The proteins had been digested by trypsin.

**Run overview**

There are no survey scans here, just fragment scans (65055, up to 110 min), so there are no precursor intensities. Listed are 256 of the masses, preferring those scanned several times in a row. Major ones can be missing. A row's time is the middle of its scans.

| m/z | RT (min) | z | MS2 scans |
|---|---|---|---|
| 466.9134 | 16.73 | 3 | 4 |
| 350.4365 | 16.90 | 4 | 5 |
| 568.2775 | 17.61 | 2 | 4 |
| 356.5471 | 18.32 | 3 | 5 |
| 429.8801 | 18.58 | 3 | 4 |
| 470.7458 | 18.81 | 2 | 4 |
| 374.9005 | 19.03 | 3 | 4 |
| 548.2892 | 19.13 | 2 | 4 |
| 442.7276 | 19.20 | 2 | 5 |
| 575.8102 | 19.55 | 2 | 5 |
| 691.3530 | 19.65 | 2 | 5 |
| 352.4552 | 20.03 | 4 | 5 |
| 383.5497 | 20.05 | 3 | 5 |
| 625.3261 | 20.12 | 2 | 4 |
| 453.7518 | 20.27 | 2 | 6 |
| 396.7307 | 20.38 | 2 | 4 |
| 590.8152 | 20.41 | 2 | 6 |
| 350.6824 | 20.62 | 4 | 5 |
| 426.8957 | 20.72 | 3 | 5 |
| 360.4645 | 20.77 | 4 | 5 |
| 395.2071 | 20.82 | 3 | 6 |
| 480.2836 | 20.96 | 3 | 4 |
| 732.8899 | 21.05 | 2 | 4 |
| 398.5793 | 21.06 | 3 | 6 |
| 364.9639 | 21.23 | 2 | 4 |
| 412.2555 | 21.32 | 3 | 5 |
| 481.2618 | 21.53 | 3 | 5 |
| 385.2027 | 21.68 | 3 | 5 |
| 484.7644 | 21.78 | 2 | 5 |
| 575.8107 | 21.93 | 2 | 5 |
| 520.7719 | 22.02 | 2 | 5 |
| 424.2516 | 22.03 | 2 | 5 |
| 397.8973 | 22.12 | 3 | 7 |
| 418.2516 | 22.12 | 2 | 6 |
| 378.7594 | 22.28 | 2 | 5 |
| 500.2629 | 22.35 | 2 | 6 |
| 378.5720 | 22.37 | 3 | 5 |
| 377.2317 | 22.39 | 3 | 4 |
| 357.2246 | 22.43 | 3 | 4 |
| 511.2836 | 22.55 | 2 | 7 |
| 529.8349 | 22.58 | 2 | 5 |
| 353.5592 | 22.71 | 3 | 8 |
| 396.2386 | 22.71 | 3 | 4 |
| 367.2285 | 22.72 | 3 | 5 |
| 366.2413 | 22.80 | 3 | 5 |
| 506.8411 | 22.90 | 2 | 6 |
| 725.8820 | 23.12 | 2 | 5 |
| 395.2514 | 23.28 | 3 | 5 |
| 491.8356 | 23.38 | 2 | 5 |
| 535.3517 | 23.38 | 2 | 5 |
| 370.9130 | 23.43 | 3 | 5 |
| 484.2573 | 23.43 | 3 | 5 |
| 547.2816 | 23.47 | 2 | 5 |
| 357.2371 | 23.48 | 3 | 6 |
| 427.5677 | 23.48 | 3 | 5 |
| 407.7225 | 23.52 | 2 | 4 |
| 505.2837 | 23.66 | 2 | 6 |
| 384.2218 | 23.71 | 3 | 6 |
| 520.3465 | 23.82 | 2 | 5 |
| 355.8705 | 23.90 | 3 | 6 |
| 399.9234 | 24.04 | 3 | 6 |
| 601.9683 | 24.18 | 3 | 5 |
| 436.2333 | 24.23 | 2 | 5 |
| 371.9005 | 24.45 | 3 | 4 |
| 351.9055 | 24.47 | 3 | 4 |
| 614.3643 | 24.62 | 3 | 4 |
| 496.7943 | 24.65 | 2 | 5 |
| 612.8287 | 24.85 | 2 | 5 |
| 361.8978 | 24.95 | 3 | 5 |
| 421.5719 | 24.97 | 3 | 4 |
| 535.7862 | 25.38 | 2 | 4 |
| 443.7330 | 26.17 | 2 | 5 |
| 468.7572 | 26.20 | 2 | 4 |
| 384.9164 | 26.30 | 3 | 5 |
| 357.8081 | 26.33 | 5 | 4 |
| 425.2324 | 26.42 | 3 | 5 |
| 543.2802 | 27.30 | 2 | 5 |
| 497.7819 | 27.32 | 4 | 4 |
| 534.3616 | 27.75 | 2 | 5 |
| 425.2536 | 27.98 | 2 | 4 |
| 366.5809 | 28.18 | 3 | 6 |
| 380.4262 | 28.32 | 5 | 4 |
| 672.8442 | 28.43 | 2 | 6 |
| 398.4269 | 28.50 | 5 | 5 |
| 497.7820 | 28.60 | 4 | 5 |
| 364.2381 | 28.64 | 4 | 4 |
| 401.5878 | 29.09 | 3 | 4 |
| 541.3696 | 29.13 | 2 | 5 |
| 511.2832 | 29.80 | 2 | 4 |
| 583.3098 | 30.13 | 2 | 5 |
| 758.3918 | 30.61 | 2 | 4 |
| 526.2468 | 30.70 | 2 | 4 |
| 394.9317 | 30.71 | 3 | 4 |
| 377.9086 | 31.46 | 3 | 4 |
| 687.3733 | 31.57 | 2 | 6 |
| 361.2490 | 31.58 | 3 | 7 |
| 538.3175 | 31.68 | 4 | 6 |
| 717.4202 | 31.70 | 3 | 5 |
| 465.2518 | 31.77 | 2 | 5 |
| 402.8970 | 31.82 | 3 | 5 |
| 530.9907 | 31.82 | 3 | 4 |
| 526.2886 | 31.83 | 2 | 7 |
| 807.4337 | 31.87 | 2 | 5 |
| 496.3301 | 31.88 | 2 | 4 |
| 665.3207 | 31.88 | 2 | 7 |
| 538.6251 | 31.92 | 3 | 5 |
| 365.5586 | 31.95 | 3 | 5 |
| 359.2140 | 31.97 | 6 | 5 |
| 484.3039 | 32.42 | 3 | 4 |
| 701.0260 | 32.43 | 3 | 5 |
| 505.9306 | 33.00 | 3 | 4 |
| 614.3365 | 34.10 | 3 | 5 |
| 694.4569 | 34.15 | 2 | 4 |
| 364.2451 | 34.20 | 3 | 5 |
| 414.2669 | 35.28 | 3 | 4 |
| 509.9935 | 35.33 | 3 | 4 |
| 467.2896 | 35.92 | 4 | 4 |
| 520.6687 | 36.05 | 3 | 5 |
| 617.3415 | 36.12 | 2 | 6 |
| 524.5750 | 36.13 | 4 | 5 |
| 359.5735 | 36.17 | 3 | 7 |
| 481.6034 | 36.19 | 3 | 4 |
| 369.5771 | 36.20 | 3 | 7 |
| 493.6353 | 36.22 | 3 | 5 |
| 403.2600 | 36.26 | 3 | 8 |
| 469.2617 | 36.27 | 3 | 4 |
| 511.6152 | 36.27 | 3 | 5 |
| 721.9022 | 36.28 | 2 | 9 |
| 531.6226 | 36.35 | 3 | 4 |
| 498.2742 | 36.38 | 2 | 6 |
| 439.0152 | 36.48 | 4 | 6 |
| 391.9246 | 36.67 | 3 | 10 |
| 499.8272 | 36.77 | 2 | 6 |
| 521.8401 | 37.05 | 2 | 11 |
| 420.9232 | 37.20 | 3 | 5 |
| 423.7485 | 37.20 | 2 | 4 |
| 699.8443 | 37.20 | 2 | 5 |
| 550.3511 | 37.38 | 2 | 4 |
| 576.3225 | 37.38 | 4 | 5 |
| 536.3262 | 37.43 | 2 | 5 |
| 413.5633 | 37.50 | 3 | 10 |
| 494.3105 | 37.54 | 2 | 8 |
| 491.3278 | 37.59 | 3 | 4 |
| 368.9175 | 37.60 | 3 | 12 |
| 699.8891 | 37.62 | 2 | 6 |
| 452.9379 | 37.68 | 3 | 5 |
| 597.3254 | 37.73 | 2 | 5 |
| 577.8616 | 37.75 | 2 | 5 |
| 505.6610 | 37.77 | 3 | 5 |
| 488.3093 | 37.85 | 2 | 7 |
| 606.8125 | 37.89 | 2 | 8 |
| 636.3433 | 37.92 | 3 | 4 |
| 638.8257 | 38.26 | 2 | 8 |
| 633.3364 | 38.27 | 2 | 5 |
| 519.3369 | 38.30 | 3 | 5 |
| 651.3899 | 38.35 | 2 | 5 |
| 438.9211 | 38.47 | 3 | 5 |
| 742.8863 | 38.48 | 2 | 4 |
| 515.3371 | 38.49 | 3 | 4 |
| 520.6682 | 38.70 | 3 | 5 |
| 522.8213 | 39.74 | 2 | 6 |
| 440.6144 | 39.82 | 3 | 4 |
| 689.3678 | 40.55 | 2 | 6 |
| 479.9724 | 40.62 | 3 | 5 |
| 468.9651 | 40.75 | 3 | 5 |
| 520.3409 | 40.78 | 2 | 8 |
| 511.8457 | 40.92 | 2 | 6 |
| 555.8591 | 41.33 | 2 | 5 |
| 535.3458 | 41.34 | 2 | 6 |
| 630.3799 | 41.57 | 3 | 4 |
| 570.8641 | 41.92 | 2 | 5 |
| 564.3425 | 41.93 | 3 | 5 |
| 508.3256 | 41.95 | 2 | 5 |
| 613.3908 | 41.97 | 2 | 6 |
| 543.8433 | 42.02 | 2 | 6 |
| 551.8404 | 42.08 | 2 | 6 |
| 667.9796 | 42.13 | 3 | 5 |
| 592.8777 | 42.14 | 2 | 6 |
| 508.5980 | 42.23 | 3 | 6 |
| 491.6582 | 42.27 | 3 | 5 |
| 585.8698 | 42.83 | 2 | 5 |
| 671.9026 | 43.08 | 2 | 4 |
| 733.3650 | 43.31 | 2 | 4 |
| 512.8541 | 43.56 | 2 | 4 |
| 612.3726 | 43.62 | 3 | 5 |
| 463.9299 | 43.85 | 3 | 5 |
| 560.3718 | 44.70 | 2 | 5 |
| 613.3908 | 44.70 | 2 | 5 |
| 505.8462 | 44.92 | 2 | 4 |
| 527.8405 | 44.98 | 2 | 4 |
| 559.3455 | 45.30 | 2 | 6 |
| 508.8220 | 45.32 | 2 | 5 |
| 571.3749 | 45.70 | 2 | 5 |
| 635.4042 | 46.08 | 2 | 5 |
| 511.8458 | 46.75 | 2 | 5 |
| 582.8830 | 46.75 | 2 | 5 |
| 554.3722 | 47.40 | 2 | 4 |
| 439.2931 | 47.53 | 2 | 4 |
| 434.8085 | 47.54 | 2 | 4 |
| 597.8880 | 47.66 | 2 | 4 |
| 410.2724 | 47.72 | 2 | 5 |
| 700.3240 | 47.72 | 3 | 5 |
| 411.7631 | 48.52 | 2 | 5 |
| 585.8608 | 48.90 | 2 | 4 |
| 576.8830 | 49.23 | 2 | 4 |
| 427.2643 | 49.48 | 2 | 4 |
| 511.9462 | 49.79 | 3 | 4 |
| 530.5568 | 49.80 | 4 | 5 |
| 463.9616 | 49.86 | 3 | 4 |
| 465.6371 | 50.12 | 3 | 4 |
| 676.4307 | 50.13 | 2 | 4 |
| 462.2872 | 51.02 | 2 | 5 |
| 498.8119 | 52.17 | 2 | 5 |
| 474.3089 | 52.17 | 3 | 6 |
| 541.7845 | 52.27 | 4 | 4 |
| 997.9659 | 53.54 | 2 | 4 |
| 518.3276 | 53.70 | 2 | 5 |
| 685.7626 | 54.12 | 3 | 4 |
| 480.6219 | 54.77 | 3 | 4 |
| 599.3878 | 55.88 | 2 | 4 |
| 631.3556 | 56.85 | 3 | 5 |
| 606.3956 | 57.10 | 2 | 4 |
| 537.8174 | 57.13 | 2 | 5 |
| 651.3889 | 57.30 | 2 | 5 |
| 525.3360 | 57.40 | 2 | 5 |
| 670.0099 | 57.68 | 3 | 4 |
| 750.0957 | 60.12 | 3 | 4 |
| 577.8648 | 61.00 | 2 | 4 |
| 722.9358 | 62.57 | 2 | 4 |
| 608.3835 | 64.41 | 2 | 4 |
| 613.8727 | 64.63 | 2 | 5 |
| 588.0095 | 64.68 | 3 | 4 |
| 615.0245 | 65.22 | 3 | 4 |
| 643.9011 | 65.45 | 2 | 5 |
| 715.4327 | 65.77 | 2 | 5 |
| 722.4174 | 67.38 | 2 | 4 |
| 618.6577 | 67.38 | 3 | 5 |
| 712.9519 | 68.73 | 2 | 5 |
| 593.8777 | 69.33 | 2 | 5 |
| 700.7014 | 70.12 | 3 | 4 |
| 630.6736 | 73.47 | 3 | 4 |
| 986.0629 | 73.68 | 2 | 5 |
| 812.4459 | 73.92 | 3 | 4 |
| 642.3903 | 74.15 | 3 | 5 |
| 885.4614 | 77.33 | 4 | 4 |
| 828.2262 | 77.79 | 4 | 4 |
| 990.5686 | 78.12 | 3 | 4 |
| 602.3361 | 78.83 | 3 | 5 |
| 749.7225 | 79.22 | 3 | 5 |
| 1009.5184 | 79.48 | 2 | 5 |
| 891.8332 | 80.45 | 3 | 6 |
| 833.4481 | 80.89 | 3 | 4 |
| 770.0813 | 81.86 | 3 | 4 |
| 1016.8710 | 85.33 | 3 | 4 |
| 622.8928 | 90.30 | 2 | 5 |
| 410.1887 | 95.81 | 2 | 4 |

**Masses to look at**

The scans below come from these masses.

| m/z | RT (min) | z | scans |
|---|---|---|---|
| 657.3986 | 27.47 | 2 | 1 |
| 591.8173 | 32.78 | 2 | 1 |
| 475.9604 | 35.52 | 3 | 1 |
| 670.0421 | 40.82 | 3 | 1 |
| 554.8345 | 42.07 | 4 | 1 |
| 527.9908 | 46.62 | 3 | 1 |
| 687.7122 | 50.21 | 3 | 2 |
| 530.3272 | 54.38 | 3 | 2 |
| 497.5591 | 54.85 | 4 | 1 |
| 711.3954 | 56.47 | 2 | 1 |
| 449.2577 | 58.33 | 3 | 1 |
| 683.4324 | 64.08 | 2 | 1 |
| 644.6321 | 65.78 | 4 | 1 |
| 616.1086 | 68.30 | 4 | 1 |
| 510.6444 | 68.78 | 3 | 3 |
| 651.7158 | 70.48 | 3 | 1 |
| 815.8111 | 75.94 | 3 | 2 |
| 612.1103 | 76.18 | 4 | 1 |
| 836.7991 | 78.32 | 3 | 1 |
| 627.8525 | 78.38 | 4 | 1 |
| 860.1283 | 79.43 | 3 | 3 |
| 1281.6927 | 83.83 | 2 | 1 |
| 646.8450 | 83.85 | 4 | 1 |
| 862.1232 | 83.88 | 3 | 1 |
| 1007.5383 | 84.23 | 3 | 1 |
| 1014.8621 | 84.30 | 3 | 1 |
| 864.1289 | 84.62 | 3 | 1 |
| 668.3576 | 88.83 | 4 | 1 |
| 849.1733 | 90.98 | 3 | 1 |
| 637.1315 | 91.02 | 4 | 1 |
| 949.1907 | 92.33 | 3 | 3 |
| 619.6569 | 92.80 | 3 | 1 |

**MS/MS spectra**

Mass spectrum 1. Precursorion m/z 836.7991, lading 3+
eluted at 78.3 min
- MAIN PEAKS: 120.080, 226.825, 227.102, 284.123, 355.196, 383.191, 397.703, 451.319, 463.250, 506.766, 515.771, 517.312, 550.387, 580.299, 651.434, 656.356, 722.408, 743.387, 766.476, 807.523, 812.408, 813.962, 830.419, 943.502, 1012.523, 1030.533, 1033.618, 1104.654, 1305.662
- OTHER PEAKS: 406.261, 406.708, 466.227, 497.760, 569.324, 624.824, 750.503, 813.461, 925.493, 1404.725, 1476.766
Interpretation: [+304.2071]-TYSSSLSFAGVAPEGVTVK[+304.2071] (prob. 99%)
Interpreted peaks: immonium F = 120.080, internal PE = 227.102, internal PEG = 284.123, internal PEGV = 383.191, b1 = 406.261, y1 = 451.319, y7(2+) = 517.312, y2 = 550.387, b2 = 569.324, y3 = 651.434, b3 = 656.356, b4 = 743.387, y4 = 750.503, y5 = 807.523, b5-H2O = 812.408, b5 = 830.419, b6-H2O = 925.493, b6 = 943.502, b7-H2O = 1012.523, b7 = 1030.533, y7 = 1033.618, y8 = 1104.654, b10 = 1305.662, b11 = 1404.725

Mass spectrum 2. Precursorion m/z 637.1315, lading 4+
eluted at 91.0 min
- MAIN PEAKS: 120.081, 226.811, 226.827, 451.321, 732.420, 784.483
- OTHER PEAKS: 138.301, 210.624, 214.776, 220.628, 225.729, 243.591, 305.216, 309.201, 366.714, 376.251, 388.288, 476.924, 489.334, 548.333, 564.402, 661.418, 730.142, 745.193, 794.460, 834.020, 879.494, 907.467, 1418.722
Interpretation: [+304.2071]-ALQDFVIDK[+304.2071]IDDLK[+304.2071] (prob. 99%)
Interpreted peaks: immonium F = 120.081, tag ion = 305.216, b1 = 376.251, y1 = 451.321, b2 = 489.334, y2 = 564.402, y3-H2O = 661.418, b4 = 732.420, y8(2+) = 784.483, y4 = 794.460, y9(2+) = 834.020, b5 = 879.494

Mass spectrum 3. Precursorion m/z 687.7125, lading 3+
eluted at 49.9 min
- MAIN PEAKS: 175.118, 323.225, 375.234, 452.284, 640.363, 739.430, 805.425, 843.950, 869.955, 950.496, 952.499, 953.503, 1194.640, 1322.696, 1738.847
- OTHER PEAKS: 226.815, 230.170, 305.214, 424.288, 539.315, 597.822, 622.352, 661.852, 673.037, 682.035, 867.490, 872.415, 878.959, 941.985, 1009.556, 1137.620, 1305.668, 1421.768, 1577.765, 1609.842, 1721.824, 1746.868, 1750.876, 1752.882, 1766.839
Interpretation: [+304.2071]-FSTM[+15.9949]K[+304.2071]DM[+15.9949]EK[+304.2071] (prob. 90%)
Interpreted peaks: tag ion = 305.214, a1 = 424.288, b1 = 452.284, b2 = 539.315, b3-H2O = 622.352, b3 = 640.363, p-NH3(3+) = 682.035, y8(2+) = 805.425, y6 = 1421.768, y8 = 1609.842

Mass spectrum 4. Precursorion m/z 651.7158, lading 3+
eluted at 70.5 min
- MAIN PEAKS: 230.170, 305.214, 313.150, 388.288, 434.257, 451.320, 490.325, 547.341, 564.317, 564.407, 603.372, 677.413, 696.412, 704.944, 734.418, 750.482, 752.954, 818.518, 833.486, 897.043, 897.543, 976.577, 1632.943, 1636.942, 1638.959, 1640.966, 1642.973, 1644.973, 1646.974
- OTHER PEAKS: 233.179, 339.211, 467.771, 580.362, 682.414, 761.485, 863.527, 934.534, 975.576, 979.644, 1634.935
Interpretation: [+304.2071]-GMALGVTQTLPEK[+304.2071] (prob. 99%)
Interpreted peaks: tag ion = 305.214, y3(2+) = 339.211, y1 = 451.320, b3 = 564.317, y2 = 580.362, y3 = 677.413, b5 = 734.418, b6 = 833.486, b7 = 934.534

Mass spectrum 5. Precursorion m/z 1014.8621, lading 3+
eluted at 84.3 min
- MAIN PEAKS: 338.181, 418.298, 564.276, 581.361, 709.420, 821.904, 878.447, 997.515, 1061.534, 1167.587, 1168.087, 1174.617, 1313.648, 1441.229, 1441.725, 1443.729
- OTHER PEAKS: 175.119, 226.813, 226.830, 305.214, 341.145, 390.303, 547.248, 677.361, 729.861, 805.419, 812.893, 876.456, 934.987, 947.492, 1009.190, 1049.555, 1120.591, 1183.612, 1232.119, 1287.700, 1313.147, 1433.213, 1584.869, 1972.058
Interpretation: no confident match

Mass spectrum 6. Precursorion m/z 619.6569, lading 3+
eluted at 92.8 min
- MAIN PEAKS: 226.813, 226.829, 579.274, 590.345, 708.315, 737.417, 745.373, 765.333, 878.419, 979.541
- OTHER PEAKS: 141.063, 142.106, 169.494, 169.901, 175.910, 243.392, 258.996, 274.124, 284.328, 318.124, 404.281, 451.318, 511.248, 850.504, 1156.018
Interpretation: [+304.2071]-VADFLELGELMC[+57.0215]R (prob. 50%) or [+304.2071]-VADFIELGELMC[+57.0215]R (prob. 50%)
I/L variants: identical fragment masses.
Interpreted peaks, assuming the first: y2-NH3 = 318.124, b1 = 404.281, y4 = 579.274, b3 = 590.345, y5 = 708.315, b4 = 737.417, y6 = 765.333, b5 = 850.504, y7 = 878.419, b6 = 979.541

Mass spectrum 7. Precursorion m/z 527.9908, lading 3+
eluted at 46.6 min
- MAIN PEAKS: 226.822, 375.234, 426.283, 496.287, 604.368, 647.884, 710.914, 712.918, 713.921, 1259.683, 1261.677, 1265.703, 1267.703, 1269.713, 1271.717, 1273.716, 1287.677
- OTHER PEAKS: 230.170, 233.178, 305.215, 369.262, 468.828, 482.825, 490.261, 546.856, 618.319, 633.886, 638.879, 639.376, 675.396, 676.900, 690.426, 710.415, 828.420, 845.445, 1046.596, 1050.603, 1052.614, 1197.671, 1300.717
Interpretation: [+304.2071]-K[+304.2071]NLQDSLR (prob. 99%)
Interpreted peaks: tag ion = 305.215, b1(2+) = 369.262, y3 = 375.234, b2(2+) = 426.283, b3(2+) = 482.825, y4 = 490.261, b4(2+) = 546.856, b5(2+) = 604.368, y5 = 618.319, b6-H2O(2+) = 638.879, b6-NH3(2+) = 639.376, b6(2+) = 647.884, y7-NH3 = 828.420, y7 = 845.445

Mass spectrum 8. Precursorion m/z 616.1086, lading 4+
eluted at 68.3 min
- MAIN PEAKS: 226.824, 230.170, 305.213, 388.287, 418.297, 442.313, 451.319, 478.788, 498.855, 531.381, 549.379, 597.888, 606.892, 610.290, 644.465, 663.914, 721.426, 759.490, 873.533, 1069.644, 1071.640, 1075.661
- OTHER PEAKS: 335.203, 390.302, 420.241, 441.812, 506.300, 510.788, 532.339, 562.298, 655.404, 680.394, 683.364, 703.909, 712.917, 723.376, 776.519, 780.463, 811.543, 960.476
Interpretation: [+304.2071]-ILLDNM[+15.9949]DNDTLK[+304.2071]K[+304.2071] (prob. 99%)
Interpreted peaks: tag ion = 305.213, a1 = 390.302, b1 = 418.297, y2(2+) = 442.313, y1 = 451.319, y3(2+) = 498.855, b2 = 531.381, y4(2+) = 549.379, y5-H2O(2+) = 597.888, y5(2+) = 606.892, b3 = 644.465, y6-NH3(2+) = 655.404, y6(2+) = 663.914, y7-NH3(2+) = 712.917, y7(2+) = 721.426, b4 = 759.490, b5 = 873.533

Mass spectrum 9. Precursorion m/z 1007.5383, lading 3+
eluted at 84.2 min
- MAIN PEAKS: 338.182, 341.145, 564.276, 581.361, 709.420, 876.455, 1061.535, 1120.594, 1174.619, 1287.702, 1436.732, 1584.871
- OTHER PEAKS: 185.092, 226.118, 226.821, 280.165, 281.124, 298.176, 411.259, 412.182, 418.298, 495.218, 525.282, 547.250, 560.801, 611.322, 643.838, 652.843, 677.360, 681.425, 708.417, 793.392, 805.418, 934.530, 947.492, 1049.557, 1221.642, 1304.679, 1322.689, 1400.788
Interpretation: [+304.2071]-LYQPQDATTNPSLILNAAQIPEYR (prob. 99%)
Interpreted peaks: internal PS = 185.092, internal QP = 226.118, internal PSL-H2O = 280.165, internal PSL = 298.176, y2 = 338.182, internal PQD = 341.145, internal PSLI = 411.259, internal PQDA = 412.182, b1 = 418.298, y4-NH3 = 547.250, y4 = 564.276, b2 = 581.361, y5 = 677.360, a3 = 681.425, b3 = 709.420, y6 = 805.418, y7 = 876.455, b5 = 934.530, y8 = 947.492, b6 = 1049.557, y9 = 1061.535, b7 = 1120.594, y10 = 1174.619, b8 = 1221.642, y11 = 1287.702, b9-H2O = 1304.679, b9 = 1322.689, y12 = 1400.788, b10 = 1436.732, y14 = 1584.871

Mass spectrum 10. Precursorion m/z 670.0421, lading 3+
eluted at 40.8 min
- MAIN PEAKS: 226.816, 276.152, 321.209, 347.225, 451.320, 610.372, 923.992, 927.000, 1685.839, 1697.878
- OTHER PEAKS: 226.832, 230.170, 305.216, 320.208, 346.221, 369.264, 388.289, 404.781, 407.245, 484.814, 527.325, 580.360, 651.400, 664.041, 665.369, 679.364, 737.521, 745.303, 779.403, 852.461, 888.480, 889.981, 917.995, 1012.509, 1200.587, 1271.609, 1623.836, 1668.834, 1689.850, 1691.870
Interpretation: [+304.2071]-K[+304.2071]AGMGSGC[+57.0215]AEK[+304.2071] (prob. 99%)
Interpreted peaks: tag ion = 305.216, b1(2+) = 369.264, b2(2+) = 404.781, y1 = 451.320, b5(2+) = 527.325, y2 = 580.360, y3 = 651.400, p-H2O(3+) = 664.041, b8(2+) = 679.364, b1 = 737.521, b10(2+) = 779.403, y7 = 1012.509, y9 = 1200.587, y10 = 1271.609

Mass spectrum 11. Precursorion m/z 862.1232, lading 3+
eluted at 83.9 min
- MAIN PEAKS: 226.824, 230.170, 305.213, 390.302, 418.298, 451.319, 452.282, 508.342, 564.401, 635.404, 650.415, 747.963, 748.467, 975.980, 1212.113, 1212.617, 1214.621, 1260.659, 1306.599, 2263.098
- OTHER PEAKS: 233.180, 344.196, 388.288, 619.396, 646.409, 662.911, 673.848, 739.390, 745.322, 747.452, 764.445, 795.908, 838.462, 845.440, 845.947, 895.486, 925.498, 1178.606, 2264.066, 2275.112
Interpretation: unidentified

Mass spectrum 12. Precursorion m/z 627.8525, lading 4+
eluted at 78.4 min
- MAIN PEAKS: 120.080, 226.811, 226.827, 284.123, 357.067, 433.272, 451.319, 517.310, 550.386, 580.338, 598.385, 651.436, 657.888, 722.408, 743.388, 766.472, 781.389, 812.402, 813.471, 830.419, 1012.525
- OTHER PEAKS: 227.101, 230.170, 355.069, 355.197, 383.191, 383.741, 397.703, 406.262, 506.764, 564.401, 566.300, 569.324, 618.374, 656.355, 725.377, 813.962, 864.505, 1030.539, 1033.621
The same neutral mass as scan 1, at another charge and at about the same time. Shared peaks include that scan's b4, b5, b7, y1, y2, y3, y7 and y7(2+).
Interpretation: [+304.2071]-TYSSSLSFAGVAPEGVTVK[+304.2071] (prob. 99%)
Interpreted peaks: immonium F = 120.080, internal PE = 227.101, internal PEG = 284.123, internal PEGV = 383.191, b1 = 406.262, y1 = 451.319, y7(2+) = 517.310, y2 = 550.386, b2 = 569.324, y3 = 651.436, b3 = 656.355, y11-NH3(2+) = 657.888, b4-H2O = 725.377, b4 = 743.388, b5-H2O = 812.402, b5 = 830.419, b7-H2O = 1012.525, b7 = 1030.539, y7 = 1033.621

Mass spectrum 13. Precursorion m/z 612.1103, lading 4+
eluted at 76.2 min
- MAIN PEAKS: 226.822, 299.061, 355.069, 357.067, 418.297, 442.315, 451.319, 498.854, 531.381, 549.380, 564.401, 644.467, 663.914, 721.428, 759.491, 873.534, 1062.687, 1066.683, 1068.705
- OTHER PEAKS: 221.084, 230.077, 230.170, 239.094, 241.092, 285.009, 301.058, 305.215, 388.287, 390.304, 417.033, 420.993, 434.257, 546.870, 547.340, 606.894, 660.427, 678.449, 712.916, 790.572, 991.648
Relative to scan 8, the neutral mass is about 15.99 Da lighter. Shared peaks include scan 8's b5, y1, y2(2+), y3(2+), y4(2+), y5(2+), y6(2+) and y7(2+).
Interpretation: [+304.2071]-ILLDNMDNDTLK[+304.2071]K[+304.2071] (prob. 99%)
Interpreted peaks: tag ion = 305.215, a1 = 390.304, b1 = 418.297, y2(2+) = 442.315, y1 = 451.319, y3(2+) = 498.854, b2 = 531.381, y4(2+) = 549.380, y5(2+) = 606.894, b3 = 644.467, y6(2+) = 663.914, y7-NH3(2+) = 712.916, y7(2+) = 721.428, b4 = 759.491, b5 = 873.534

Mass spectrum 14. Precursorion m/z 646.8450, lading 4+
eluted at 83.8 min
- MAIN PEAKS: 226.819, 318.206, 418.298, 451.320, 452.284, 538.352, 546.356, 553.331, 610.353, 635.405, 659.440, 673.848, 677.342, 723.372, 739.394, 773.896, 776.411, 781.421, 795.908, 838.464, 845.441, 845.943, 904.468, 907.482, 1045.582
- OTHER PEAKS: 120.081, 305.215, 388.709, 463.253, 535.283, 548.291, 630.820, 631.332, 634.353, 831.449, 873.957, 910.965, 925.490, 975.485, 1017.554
Interpretation: [+304.2071]-FTGEVSLTGQPFVMEPSK[+304.2071] and a sodium ion in place of a proton (+21.982 Da), position not fixed by the fragments (prob. 90%)
Interpreted peaks: immonium F = 120.081, tag ion = 305.215, y3(2+) = 318.206, y1 = 451.320, b1 = 452.284, y2 = 538.352, b2 = 553.331, b3 = 610.353, y3 = 635.405, y10(2+) = 723.372, b4 = 739.394, y11(2+) = 773.896, b5 = 838.464, y13(2+) = 873.957, b6-H2O = 907.482, b6 = 925.490

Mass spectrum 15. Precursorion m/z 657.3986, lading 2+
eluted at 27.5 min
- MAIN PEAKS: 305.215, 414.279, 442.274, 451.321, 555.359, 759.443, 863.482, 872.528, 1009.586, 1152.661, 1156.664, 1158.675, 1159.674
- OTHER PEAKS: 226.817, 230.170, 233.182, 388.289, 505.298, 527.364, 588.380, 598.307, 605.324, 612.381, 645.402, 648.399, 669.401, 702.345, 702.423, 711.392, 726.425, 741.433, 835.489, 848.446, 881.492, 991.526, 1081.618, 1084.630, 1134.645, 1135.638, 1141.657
Interpretation: [+304.2071]-HIGGGHK[+304.2071] (prob. 99%)
Interpreted peaks: tag ion = 305.215, a1 = 414.279, b1 = 442.274, y1 = 451.321, a2 = 527.364, b2 = 555.359, y2 = 588.380, b3 = 612.381, y3 = 645.402, p-H2O(2+) = 648.399, b4 = 669.401, y4 = 702.423, b5 = 726.425, y5 = 759.443, a6 = 835.489, b6 = 863.482, y6 = 872.528

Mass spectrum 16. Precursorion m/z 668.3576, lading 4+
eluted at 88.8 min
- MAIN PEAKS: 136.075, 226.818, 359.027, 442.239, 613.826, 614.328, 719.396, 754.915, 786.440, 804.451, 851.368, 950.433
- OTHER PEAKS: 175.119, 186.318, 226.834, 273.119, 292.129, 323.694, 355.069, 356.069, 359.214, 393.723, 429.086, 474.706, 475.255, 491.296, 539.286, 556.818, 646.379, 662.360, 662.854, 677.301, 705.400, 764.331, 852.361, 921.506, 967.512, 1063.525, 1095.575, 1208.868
Interpretation: [+304.2071]-EK[+304.2071]DMDPLAVLVSSANAMDR (prob. 99%)
Interpreted peaks: y1 = 175.119, y2-NH3 = 273.119, b3(2+) = 491.296, b4(2+) = 556.818, b5(2+) = 614.328, b6(2+) = 662.854, y6 = 677.301, b7(2+) = 719.396, b8(2+) = 754.915, y7 = 764.331, b9(2+) = 804.451, y8 = 851.368, y9 = 950.433, y10 = 1063.525

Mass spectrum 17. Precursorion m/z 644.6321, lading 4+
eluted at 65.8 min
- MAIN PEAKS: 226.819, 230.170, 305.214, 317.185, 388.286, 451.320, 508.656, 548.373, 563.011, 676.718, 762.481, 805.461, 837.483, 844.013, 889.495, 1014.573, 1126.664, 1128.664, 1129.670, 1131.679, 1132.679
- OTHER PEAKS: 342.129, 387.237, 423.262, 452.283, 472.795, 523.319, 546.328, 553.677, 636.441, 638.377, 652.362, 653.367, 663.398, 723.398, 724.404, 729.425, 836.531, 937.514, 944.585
Interpretation: [+304.2071]-RGDIVVFK[+304.2071]YPEDPK[+304.2071] (prob. 99%)
Interpreted peaks: tag ion = 305.214, b3(2+) = 317.185, internal PED = 342.129, b5(2+) = 423.262, y1 = 451.320, b6(2+) = 472.795, b8(3+) = 508.656, b7(2+) = 546.328, y2 = 548.373, b9(3+) = 563.011, b11(3+) = 638.377, y3 = 663.398, b12(3+) = 676.718, b4-NH3 = 729.425, b8(2+) = 762.481, b9(2+) = 844.013, y5 = 889.495, b6 = 944.585, b12(2+) = 1014.573

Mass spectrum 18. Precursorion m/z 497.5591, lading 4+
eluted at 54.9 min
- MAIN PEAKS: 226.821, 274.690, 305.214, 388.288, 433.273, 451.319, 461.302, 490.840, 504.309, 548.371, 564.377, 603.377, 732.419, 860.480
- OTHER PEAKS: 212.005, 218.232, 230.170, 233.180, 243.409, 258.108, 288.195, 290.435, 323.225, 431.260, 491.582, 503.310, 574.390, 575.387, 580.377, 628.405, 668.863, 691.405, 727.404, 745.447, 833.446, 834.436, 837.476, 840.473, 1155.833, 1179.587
Interpretation: [+304.2071]-QAVEQFK[+304.2071]PK[+304.2071] (prob. 99%)
Interpreted peaks: internal EQ = 258.108, y2(2+) = 274.690, tag ion = 305.214, b1 = 433.273, y1 = 451.319, y3(2+) = 490.840, b2 = 504.309, y2 = 548.371, y4(2+) = 564.377, a3 = 575.387, internal FK[+304.2071] = 580.377, b3 = 603.377, y5(2+) = 628.405, b4 = 732.419, internal EQFK[+304.2071] = 837.476, b5 = 860.480

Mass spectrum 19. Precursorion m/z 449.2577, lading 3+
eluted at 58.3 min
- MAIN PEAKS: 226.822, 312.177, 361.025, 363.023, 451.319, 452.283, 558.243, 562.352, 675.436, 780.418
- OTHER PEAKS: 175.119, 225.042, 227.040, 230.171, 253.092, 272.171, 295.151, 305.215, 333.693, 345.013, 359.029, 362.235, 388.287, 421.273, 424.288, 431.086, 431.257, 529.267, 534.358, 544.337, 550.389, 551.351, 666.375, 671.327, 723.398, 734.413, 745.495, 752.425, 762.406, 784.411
Interpretation: [+304.2071]-GSLLIMDHR (prob. 99%)
Interpreted peaks: y1 = 175.119, y2-NH3 = 295.151, tag ion = 305.215, y2 = 312.177, b1 = 362.235, a2 = 421.273, b2-H2O = 431.257, a3 = 534.358, b3-H2O = 544.337, y4 = 558.243, b3 = 562.352, y5 = 671.327, b4 = 675.436, y6 = 784.411

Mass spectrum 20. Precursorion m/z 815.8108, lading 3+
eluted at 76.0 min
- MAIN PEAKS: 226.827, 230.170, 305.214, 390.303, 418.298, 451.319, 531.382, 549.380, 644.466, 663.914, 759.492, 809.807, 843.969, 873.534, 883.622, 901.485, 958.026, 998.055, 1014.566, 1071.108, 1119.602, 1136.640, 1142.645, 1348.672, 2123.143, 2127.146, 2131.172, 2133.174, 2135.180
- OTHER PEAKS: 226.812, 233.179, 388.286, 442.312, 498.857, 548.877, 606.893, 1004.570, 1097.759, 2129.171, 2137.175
The same neutral mass as scan 13, in a different charge state and at about the same time. Shared peaks include that scan's b4, b5, y1, y2(2+), y3(2+), y4(2+), y5(2+) and y6(2+).
Interpretation: [+304.2071]-ILLDNMDNDTLK[+304.2071]K[+304.2071] (prob. 99%)
Interpreted peaks: tag ion = 305.214, a1 = 390.303, b1 = 418.298, y2(2+) = 442.312, y1 = 451.319, y3(2+) = 498.857, b2 = 531.382, y4(2+) = 549.380, y5(2+) = 606.893, b3 = 644.466, y6(2+) = 663.914, b4 = 759.492, p-H2O(3+) = 809.807, y9(2+) = 843.969, b5 = 873.534, y2 = 883.622, y10(2+) = 901.485, y11(2+) = 958.026, b12(2+) = 998.055, b6 = 1004.570, y12(2+) = 1014.566, y4 = 1097.759, b7 = 1119.602, b9 = 1348.672

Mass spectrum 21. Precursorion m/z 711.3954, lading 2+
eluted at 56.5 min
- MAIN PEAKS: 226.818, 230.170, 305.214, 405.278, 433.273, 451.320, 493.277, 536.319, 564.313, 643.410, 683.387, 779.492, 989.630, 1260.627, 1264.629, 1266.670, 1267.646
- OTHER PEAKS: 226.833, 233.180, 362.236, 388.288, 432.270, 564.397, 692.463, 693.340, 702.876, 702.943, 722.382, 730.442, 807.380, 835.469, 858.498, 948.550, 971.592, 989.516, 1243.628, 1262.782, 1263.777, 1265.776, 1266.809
Interpretation: [+304.2071]-QMTGLLNGQR (prob. 99%)
Interpreted peaks: tag ion = 305.214, a1 = 405.278, b1 = 433.273, a2 = 536.319, b2 = 564.313, y6-NH3 = 683.387, p-NH3(2+) = 702.876, b4 = 722.382, b5 = 835.469, b6 = 948.550, y9 = 989.516
Probable co-eluting peptide: [+304.2071]-QPLSQIK[+304.2071] [z=2] - y1 = 451.320, b3 = 643.410, y3 = 692.463, b4 = 730.442, y4 = 779.492, b5 = 858.498, y6 = 989.630

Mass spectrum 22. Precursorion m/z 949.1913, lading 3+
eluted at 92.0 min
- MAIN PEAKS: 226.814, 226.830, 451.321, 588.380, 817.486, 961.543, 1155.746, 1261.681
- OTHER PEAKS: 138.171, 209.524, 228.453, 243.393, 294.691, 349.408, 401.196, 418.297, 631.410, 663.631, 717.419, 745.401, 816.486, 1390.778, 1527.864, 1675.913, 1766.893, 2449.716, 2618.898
Interpretation: [+304.2071]-LVNWSGPLETAISDLEVEHK[+304.2071] (prob. 90%)
Interpreted peaks: y2(2+) = 294.691, b1 = 418.297, y1 = 451.321, y2 = 588.380, b3 = 631.410, y3 = 717.419, y4 = 816.486, b4 = 817.486, b6 = 961.543

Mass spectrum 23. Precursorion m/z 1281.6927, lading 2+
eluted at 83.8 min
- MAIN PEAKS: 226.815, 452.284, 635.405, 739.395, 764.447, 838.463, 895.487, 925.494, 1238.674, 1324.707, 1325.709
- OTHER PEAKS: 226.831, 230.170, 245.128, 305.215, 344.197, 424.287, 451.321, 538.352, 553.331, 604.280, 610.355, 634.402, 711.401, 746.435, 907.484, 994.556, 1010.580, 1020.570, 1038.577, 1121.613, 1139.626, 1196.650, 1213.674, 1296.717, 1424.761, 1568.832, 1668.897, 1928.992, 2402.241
Relative to scan 14, this peptide measures about 21.98 Da lighter. Shared peaks include scan 14's b2, b3, b4, b5, b6, y1, y2 and y3.
Interpretation: [+304.2071]-FTGEVSLTGQPFVMEPSK[+304.2071] (prob. 99%)
Interpreted peaks: internal PF = 245.128, tag ion = 305.215, internal PFV = 344.197, a1 = 424.287, y1 = 451.321, b1 = 452.284, y2 = 538.352, b2 = 553.331, internal PFVME = 604.280, b3 = 610.355, y3 = 635.405, a4 = 711.401, b4 = 739.395, y4-H2O = 746.435, y4 = 764.447, b5 = 838.463, y5 = 895.487, b6-H2O = 907.484, b6 = 925.494, y6 = 994.556, a7 = 1010.580, b7-H2O = 1020.570, b7 = 1038.577, b8-H2O = 1121.613, b8 = 1139.626, b9 = 1196.650, y8 = 1238.674, a10 = 1296.717, b10 = 1324.707, b10 isotope = 1325.709, b12 = 1568.832

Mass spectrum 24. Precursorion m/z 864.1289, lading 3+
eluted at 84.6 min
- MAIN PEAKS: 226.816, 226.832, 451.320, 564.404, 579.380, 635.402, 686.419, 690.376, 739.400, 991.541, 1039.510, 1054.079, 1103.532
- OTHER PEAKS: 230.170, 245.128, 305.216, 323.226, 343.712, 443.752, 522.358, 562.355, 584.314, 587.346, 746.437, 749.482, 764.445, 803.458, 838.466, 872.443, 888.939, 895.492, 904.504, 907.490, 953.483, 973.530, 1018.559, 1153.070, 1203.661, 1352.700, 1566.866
Interpretation: [+304.2071]-FTGEVS[+27.9949]LTGQPFVMEPSK[+304.2071] (prob. 30%) or [+304.2071]-FTGEVSLT[+27.9949]GQPFVMEPSK[+304.2071] (prob. 10%)
Localization is not certain.
Interpreted peaks, assuming the first: tag ion = 305.216, y1 = 451.320, y3 = 635.402, b4 = 739.400, y4-H2O = 746.437, y4 = 764.445, b5 = 838.466, y5 = 895.492, b6 = 953.483, b10 = 1352.700

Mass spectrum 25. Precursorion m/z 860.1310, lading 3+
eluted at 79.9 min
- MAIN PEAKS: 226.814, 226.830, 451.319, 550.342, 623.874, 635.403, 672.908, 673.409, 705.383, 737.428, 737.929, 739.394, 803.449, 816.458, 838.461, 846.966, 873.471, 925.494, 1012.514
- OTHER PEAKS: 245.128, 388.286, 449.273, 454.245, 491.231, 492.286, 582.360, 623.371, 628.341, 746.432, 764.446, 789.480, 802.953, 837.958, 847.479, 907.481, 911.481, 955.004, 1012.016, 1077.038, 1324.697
Against scan 23, this peptide measures about 16.00 Da heavier. Shared peaks include that scan's b4, b5, b6, b10, y1, y3 and y4. Shifted by that mass: that scan's y5 to 911.481.
Interpretation: [+304.2071]-FTGEVSLTGQPFVM[+15.9949]EPSK[+304.2071] (prob. 90%)
Interpreted peaks: y1 = 451.319, internal PFVM[+15.9949] = 491.231, a3 = 582.360, y3 = 635.403, b4 = 739.394, y4-H2O = 746.432, y4 = 764.446, b5 = 838.461, y5-CH4SO = 847.479, b6-H2O = 907.481, y5 = 911.481, b6 = 925.494, b10 = 1324.697

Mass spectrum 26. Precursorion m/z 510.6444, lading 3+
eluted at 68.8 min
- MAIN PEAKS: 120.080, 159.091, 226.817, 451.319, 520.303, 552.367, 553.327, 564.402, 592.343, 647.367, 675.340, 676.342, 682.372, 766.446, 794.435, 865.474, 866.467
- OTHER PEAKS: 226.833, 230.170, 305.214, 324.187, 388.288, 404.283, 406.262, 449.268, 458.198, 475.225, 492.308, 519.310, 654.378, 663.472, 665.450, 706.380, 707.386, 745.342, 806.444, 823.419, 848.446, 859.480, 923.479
Interpretation: [+304.2071]-VDAGFAITK[+304.2071] (prob. 99%)
Interpreted peaks: immonium F = 120.080, tag ion = 305.214, b1 = 404.283, y1 = 451.319, b2 = 519.310, y2 = 552.367, b4 = 647.367, y3 = 665.450, a5 = 766.446, b5 = 794.435, b6 = 865.474
Probable co-eluting peptide: [+304.2071]-SGAWFSINGER [z=3] - b2 = 449.268, y4 = 475.225, b3 = 520.303, y6 = 675.340, b4 = 706.380

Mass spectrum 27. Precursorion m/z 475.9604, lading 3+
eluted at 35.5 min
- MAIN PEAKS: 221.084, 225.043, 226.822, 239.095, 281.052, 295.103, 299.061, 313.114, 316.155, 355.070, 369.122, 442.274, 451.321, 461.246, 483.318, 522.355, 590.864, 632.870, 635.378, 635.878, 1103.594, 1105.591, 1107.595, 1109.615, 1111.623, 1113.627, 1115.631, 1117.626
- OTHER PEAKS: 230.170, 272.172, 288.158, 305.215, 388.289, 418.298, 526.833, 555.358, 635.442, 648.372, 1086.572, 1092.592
Interpretation: [+304.2071]-LK[+304.2071]DSQAR (prob. 60%)
Interpreted peaks: tag ion = 305.215, b1 = 418.298, y4 = 461.246, b3(2+) = 483.318, b4(2+) = 526.833, b5(2+) = 590.864

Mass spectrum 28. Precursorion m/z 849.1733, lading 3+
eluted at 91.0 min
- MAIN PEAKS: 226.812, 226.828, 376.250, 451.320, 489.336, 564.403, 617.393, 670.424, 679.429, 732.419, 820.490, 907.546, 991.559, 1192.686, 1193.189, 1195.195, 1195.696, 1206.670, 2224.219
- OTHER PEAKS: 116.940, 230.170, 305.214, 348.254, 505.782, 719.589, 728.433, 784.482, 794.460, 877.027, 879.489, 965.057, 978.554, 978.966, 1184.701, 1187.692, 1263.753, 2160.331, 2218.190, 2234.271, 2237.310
The same neutral mass as scan 2, in a different charge state and at about the same time. Shared peaks include that scan's b1, b2, b4, b5, y1, y2, y4 and y8(2+).
Interpretation: [+304.2071]-ALQDFVIDK[+304.2071]IDDLK[+304.2071] (prob. 99%)
Interpreted peaks: tag ion = 305.214, a1 = 348.254, b1 = 376.250, y1 = 451.320, b2 = 489.336, y2 = 564.403, b3 = 617.393, y6(2+) = 670.424, y3 = 679.429, b4 = 732.419, y8(2+) = 784.482, y4 = 794.460, b5 = 879.489, y5 = 907.546, y11(2+) = 965.057, b6 = 978.554, b12(2+) = 991.559, b8 = 1206.670

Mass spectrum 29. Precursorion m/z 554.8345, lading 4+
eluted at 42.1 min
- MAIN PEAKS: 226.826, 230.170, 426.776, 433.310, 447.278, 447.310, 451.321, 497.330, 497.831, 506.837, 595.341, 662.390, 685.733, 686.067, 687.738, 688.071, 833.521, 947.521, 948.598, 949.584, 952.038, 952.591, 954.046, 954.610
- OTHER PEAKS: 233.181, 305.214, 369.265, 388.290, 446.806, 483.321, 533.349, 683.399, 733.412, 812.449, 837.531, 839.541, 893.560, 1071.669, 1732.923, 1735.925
Interpretation: [+304.2071]-K[+304.2071]DLTAADGQTRK[+304.2071] (prob. 90%)
Interpreted peaks: tag ion = 305.214, b1(2+) = 369.265, b2(2+) = 426.776, y1-H2O = 433.310, y5(2+) = 447.278, y1 = 451.321, b3(2+) = 483.321, b7(2+) = 662.390, y5 = 893.560, b3-NH3 = 948.598

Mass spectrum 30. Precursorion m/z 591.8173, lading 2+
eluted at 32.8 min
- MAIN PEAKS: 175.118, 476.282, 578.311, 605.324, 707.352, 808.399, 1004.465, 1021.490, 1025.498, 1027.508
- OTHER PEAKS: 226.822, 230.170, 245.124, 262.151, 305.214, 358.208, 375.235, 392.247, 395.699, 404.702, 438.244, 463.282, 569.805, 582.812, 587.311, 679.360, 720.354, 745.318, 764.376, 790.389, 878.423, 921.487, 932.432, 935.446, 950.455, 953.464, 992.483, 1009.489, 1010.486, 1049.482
Interpretation: [+304.2071]-SADETLSR (prob. 99%)
Interpreted peaks: y1 = 175.118, y2-NH3 = 245.124, y2 = 262.151, tag ion = 305.214, y3-NH3 = 358.208, y3 = 375.235, b1 = 392.247, b2 = 463.282, y4 = 476.282, b3 = 578.311, p-H2O(2+) = 582.812, y5-H2O = 587.311, y5 = 605.324, a4 = 679.360, b4 = 707.352, y6 = 720.354, b5-H2O = 790.389, b5 = 808.399, b6 = 921.487

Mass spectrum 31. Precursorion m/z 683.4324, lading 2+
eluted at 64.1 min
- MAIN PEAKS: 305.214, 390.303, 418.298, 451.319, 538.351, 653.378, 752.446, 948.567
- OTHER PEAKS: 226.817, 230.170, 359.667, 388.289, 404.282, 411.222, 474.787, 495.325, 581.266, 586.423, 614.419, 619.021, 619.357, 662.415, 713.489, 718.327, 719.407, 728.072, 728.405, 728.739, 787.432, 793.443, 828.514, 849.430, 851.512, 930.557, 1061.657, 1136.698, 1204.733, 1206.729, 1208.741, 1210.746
Interpretation: [+304.2071]-LPVVDSK[+304.2071] (prob. 99%)
Interpreted peaks: tag ion = 305.214, a1 = 390.303, internal PVVD = 411.222, b1 = 418.298, y1 = 451.319, y6(2+) = 474.787, y2 = 538.351, a3 = 586.423, b3 = 614.419, y3 = 653.378, b4 = 713.489, y4 = 752.446, b5 = 828.514, y5 = 851.512, y6-H2O = 930.557, y6 = 948.567

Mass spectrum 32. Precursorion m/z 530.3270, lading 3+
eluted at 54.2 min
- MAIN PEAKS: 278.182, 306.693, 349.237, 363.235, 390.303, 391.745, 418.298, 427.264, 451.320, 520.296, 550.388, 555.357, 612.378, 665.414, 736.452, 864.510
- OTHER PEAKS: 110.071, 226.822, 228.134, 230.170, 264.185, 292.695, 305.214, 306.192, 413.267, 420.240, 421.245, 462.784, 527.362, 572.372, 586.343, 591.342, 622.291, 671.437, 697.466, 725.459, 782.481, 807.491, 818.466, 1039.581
Interpretation: [+304.2071]-IHGLGAADVK[+304.2071] (prob. 99%)
Interpreted peaks: immonium H = 110.071, internal GLG = 228.134, b2(2+) = 278.182, tag ion = 305.214, b3(2+) = 306.693, b4(2+) = 363.235, a1 = 390.303, b5(2+) = 391.745, b1 = 418.298, b6(2+) = 427.264, y1 = 451.320, b7(2+) = 462.784, b8(2+) = 520.296, a2 = 527.362, y2 = 550.388, b2 = 555.357, y9(2+) = 586.343, b3 = 612.378, y3 = 665.414, a4 = 697.466, b4 = 725.459, y4 = 736.452, b5 = 782.481, y5 = 807.491, y6 = 864.510, b8 = 1039.581

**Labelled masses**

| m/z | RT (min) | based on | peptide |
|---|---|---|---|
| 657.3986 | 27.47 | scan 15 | [+304.2071]-HIGGGHK[+304.2071] |
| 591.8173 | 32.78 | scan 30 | [+304.2071]-SADETLSR |
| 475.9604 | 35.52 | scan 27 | [+304.2071]-LK[+304.2071]DSQAR (uncertain) |
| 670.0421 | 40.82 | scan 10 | [+304.2071]-K[+304.2071]AGMGSGC[+57.0215]AEK[+304.2071] |
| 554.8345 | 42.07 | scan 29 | [+304.2071]-K[+304.2071]DLTAADGQTRK[+304.2071] |
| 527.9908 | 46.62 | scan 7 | [+304.2071]-K[+304.2071]NLQDSLR |
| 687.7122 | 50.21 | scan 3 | [+304.2071]-FSTM[+15.9949]K[+304.2071]DM[+15.9949]EK[+304.2071] |
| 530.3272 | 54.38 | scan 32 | [+304.2071]-IHGLGAADVK[+304.2071] |
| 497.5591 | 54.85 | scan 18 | [+304.2071]-QAVEQFK[+304.2071]PK[+304.2071] |
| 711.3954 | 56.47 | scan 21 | [+304.2071]-QMTGLLNGQR |
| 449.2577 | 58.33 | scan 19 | [+304.2071]-GSLLIMDHR |
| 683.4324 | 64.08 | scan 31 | [+304.2071]-LPVVDSK[+304.2071] |
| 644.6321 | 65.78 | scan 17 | [+304.2071]-RGDIVVFK[+304.2071]YPEDPK[+304.2071] |
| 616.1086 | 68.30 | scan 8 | [+304.2071]-ILLDNM[+15.9949]DNDTLK[+304.2071]K[+304.2071] |
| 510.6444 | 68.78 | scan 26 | [+304.2071]-VDAGFAITK[+304.2071] |
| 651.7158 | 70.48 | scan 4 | [+304.2071]-GMALGVTQTLPEK[+304.2071] |
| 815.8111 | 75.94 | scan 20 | [+304.2071]-ILLDNMDNDTLK[+304.2071]K[+304.2071] |
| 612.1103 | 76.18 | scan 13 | [+304.2071]-ILLDNMDNDTLK[+304.2071]K[+304.2071] |
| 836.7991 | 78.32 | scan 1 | [+304.2071]-TYSSSLSFAGVAPEGVTVK[+304.2071] |
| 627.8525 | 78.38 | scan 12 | [+304.2071]-TYSSSLSFAGVAPEGVTVK[+304.2071] |
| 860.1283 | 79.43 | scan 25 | [+304.2071]-FTGEVSLTGQPFVM[+15.9949]EPSK[+304.2071] |
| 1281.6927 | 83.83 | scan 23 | [+304.2071]-FTGEVSLTGQPFVMEPSK[+304.2071] |
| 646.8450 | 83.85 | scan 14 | [+304.2071]-FTGEVSLTGQPFVMEPSK[+304.2071] + a sodium ion in place of a proton (+21.982 Da) (site open) |
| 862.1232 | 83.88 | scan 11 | not assigned |
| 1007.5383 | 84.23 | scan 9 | [+304.2071]-LYQPQDATTNPSLILNAAQIPEYR |
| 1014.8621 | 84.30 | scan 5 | not assigned |
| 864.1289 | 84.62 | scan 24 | [+304.2071]-FTGEVS[+27.9949]LTGQPFVMEPSK[+304.2071] (only a guess) |
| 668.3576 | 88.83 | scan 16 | [+304.2071]-EK[+304.2071]DMDPLAVLVSSANAMDR |
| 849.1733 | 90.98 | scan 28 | [+304.2071]-ALQDFVIDK[+304.2071]IDDLK[+304.2071] |
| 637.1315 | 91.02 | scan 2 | [+304.2071]-ALQDFVIDK[+304.2071]IDDLK[+304.2071] |
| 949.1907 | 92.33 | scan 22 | [+304.2071]-LVNWSGPLETAISDLEVEHK[+304.2071] |
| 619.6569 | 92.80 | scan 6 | [+304.2071]-VADFLELGELMC[+57.0215]R (I or L uncertain) |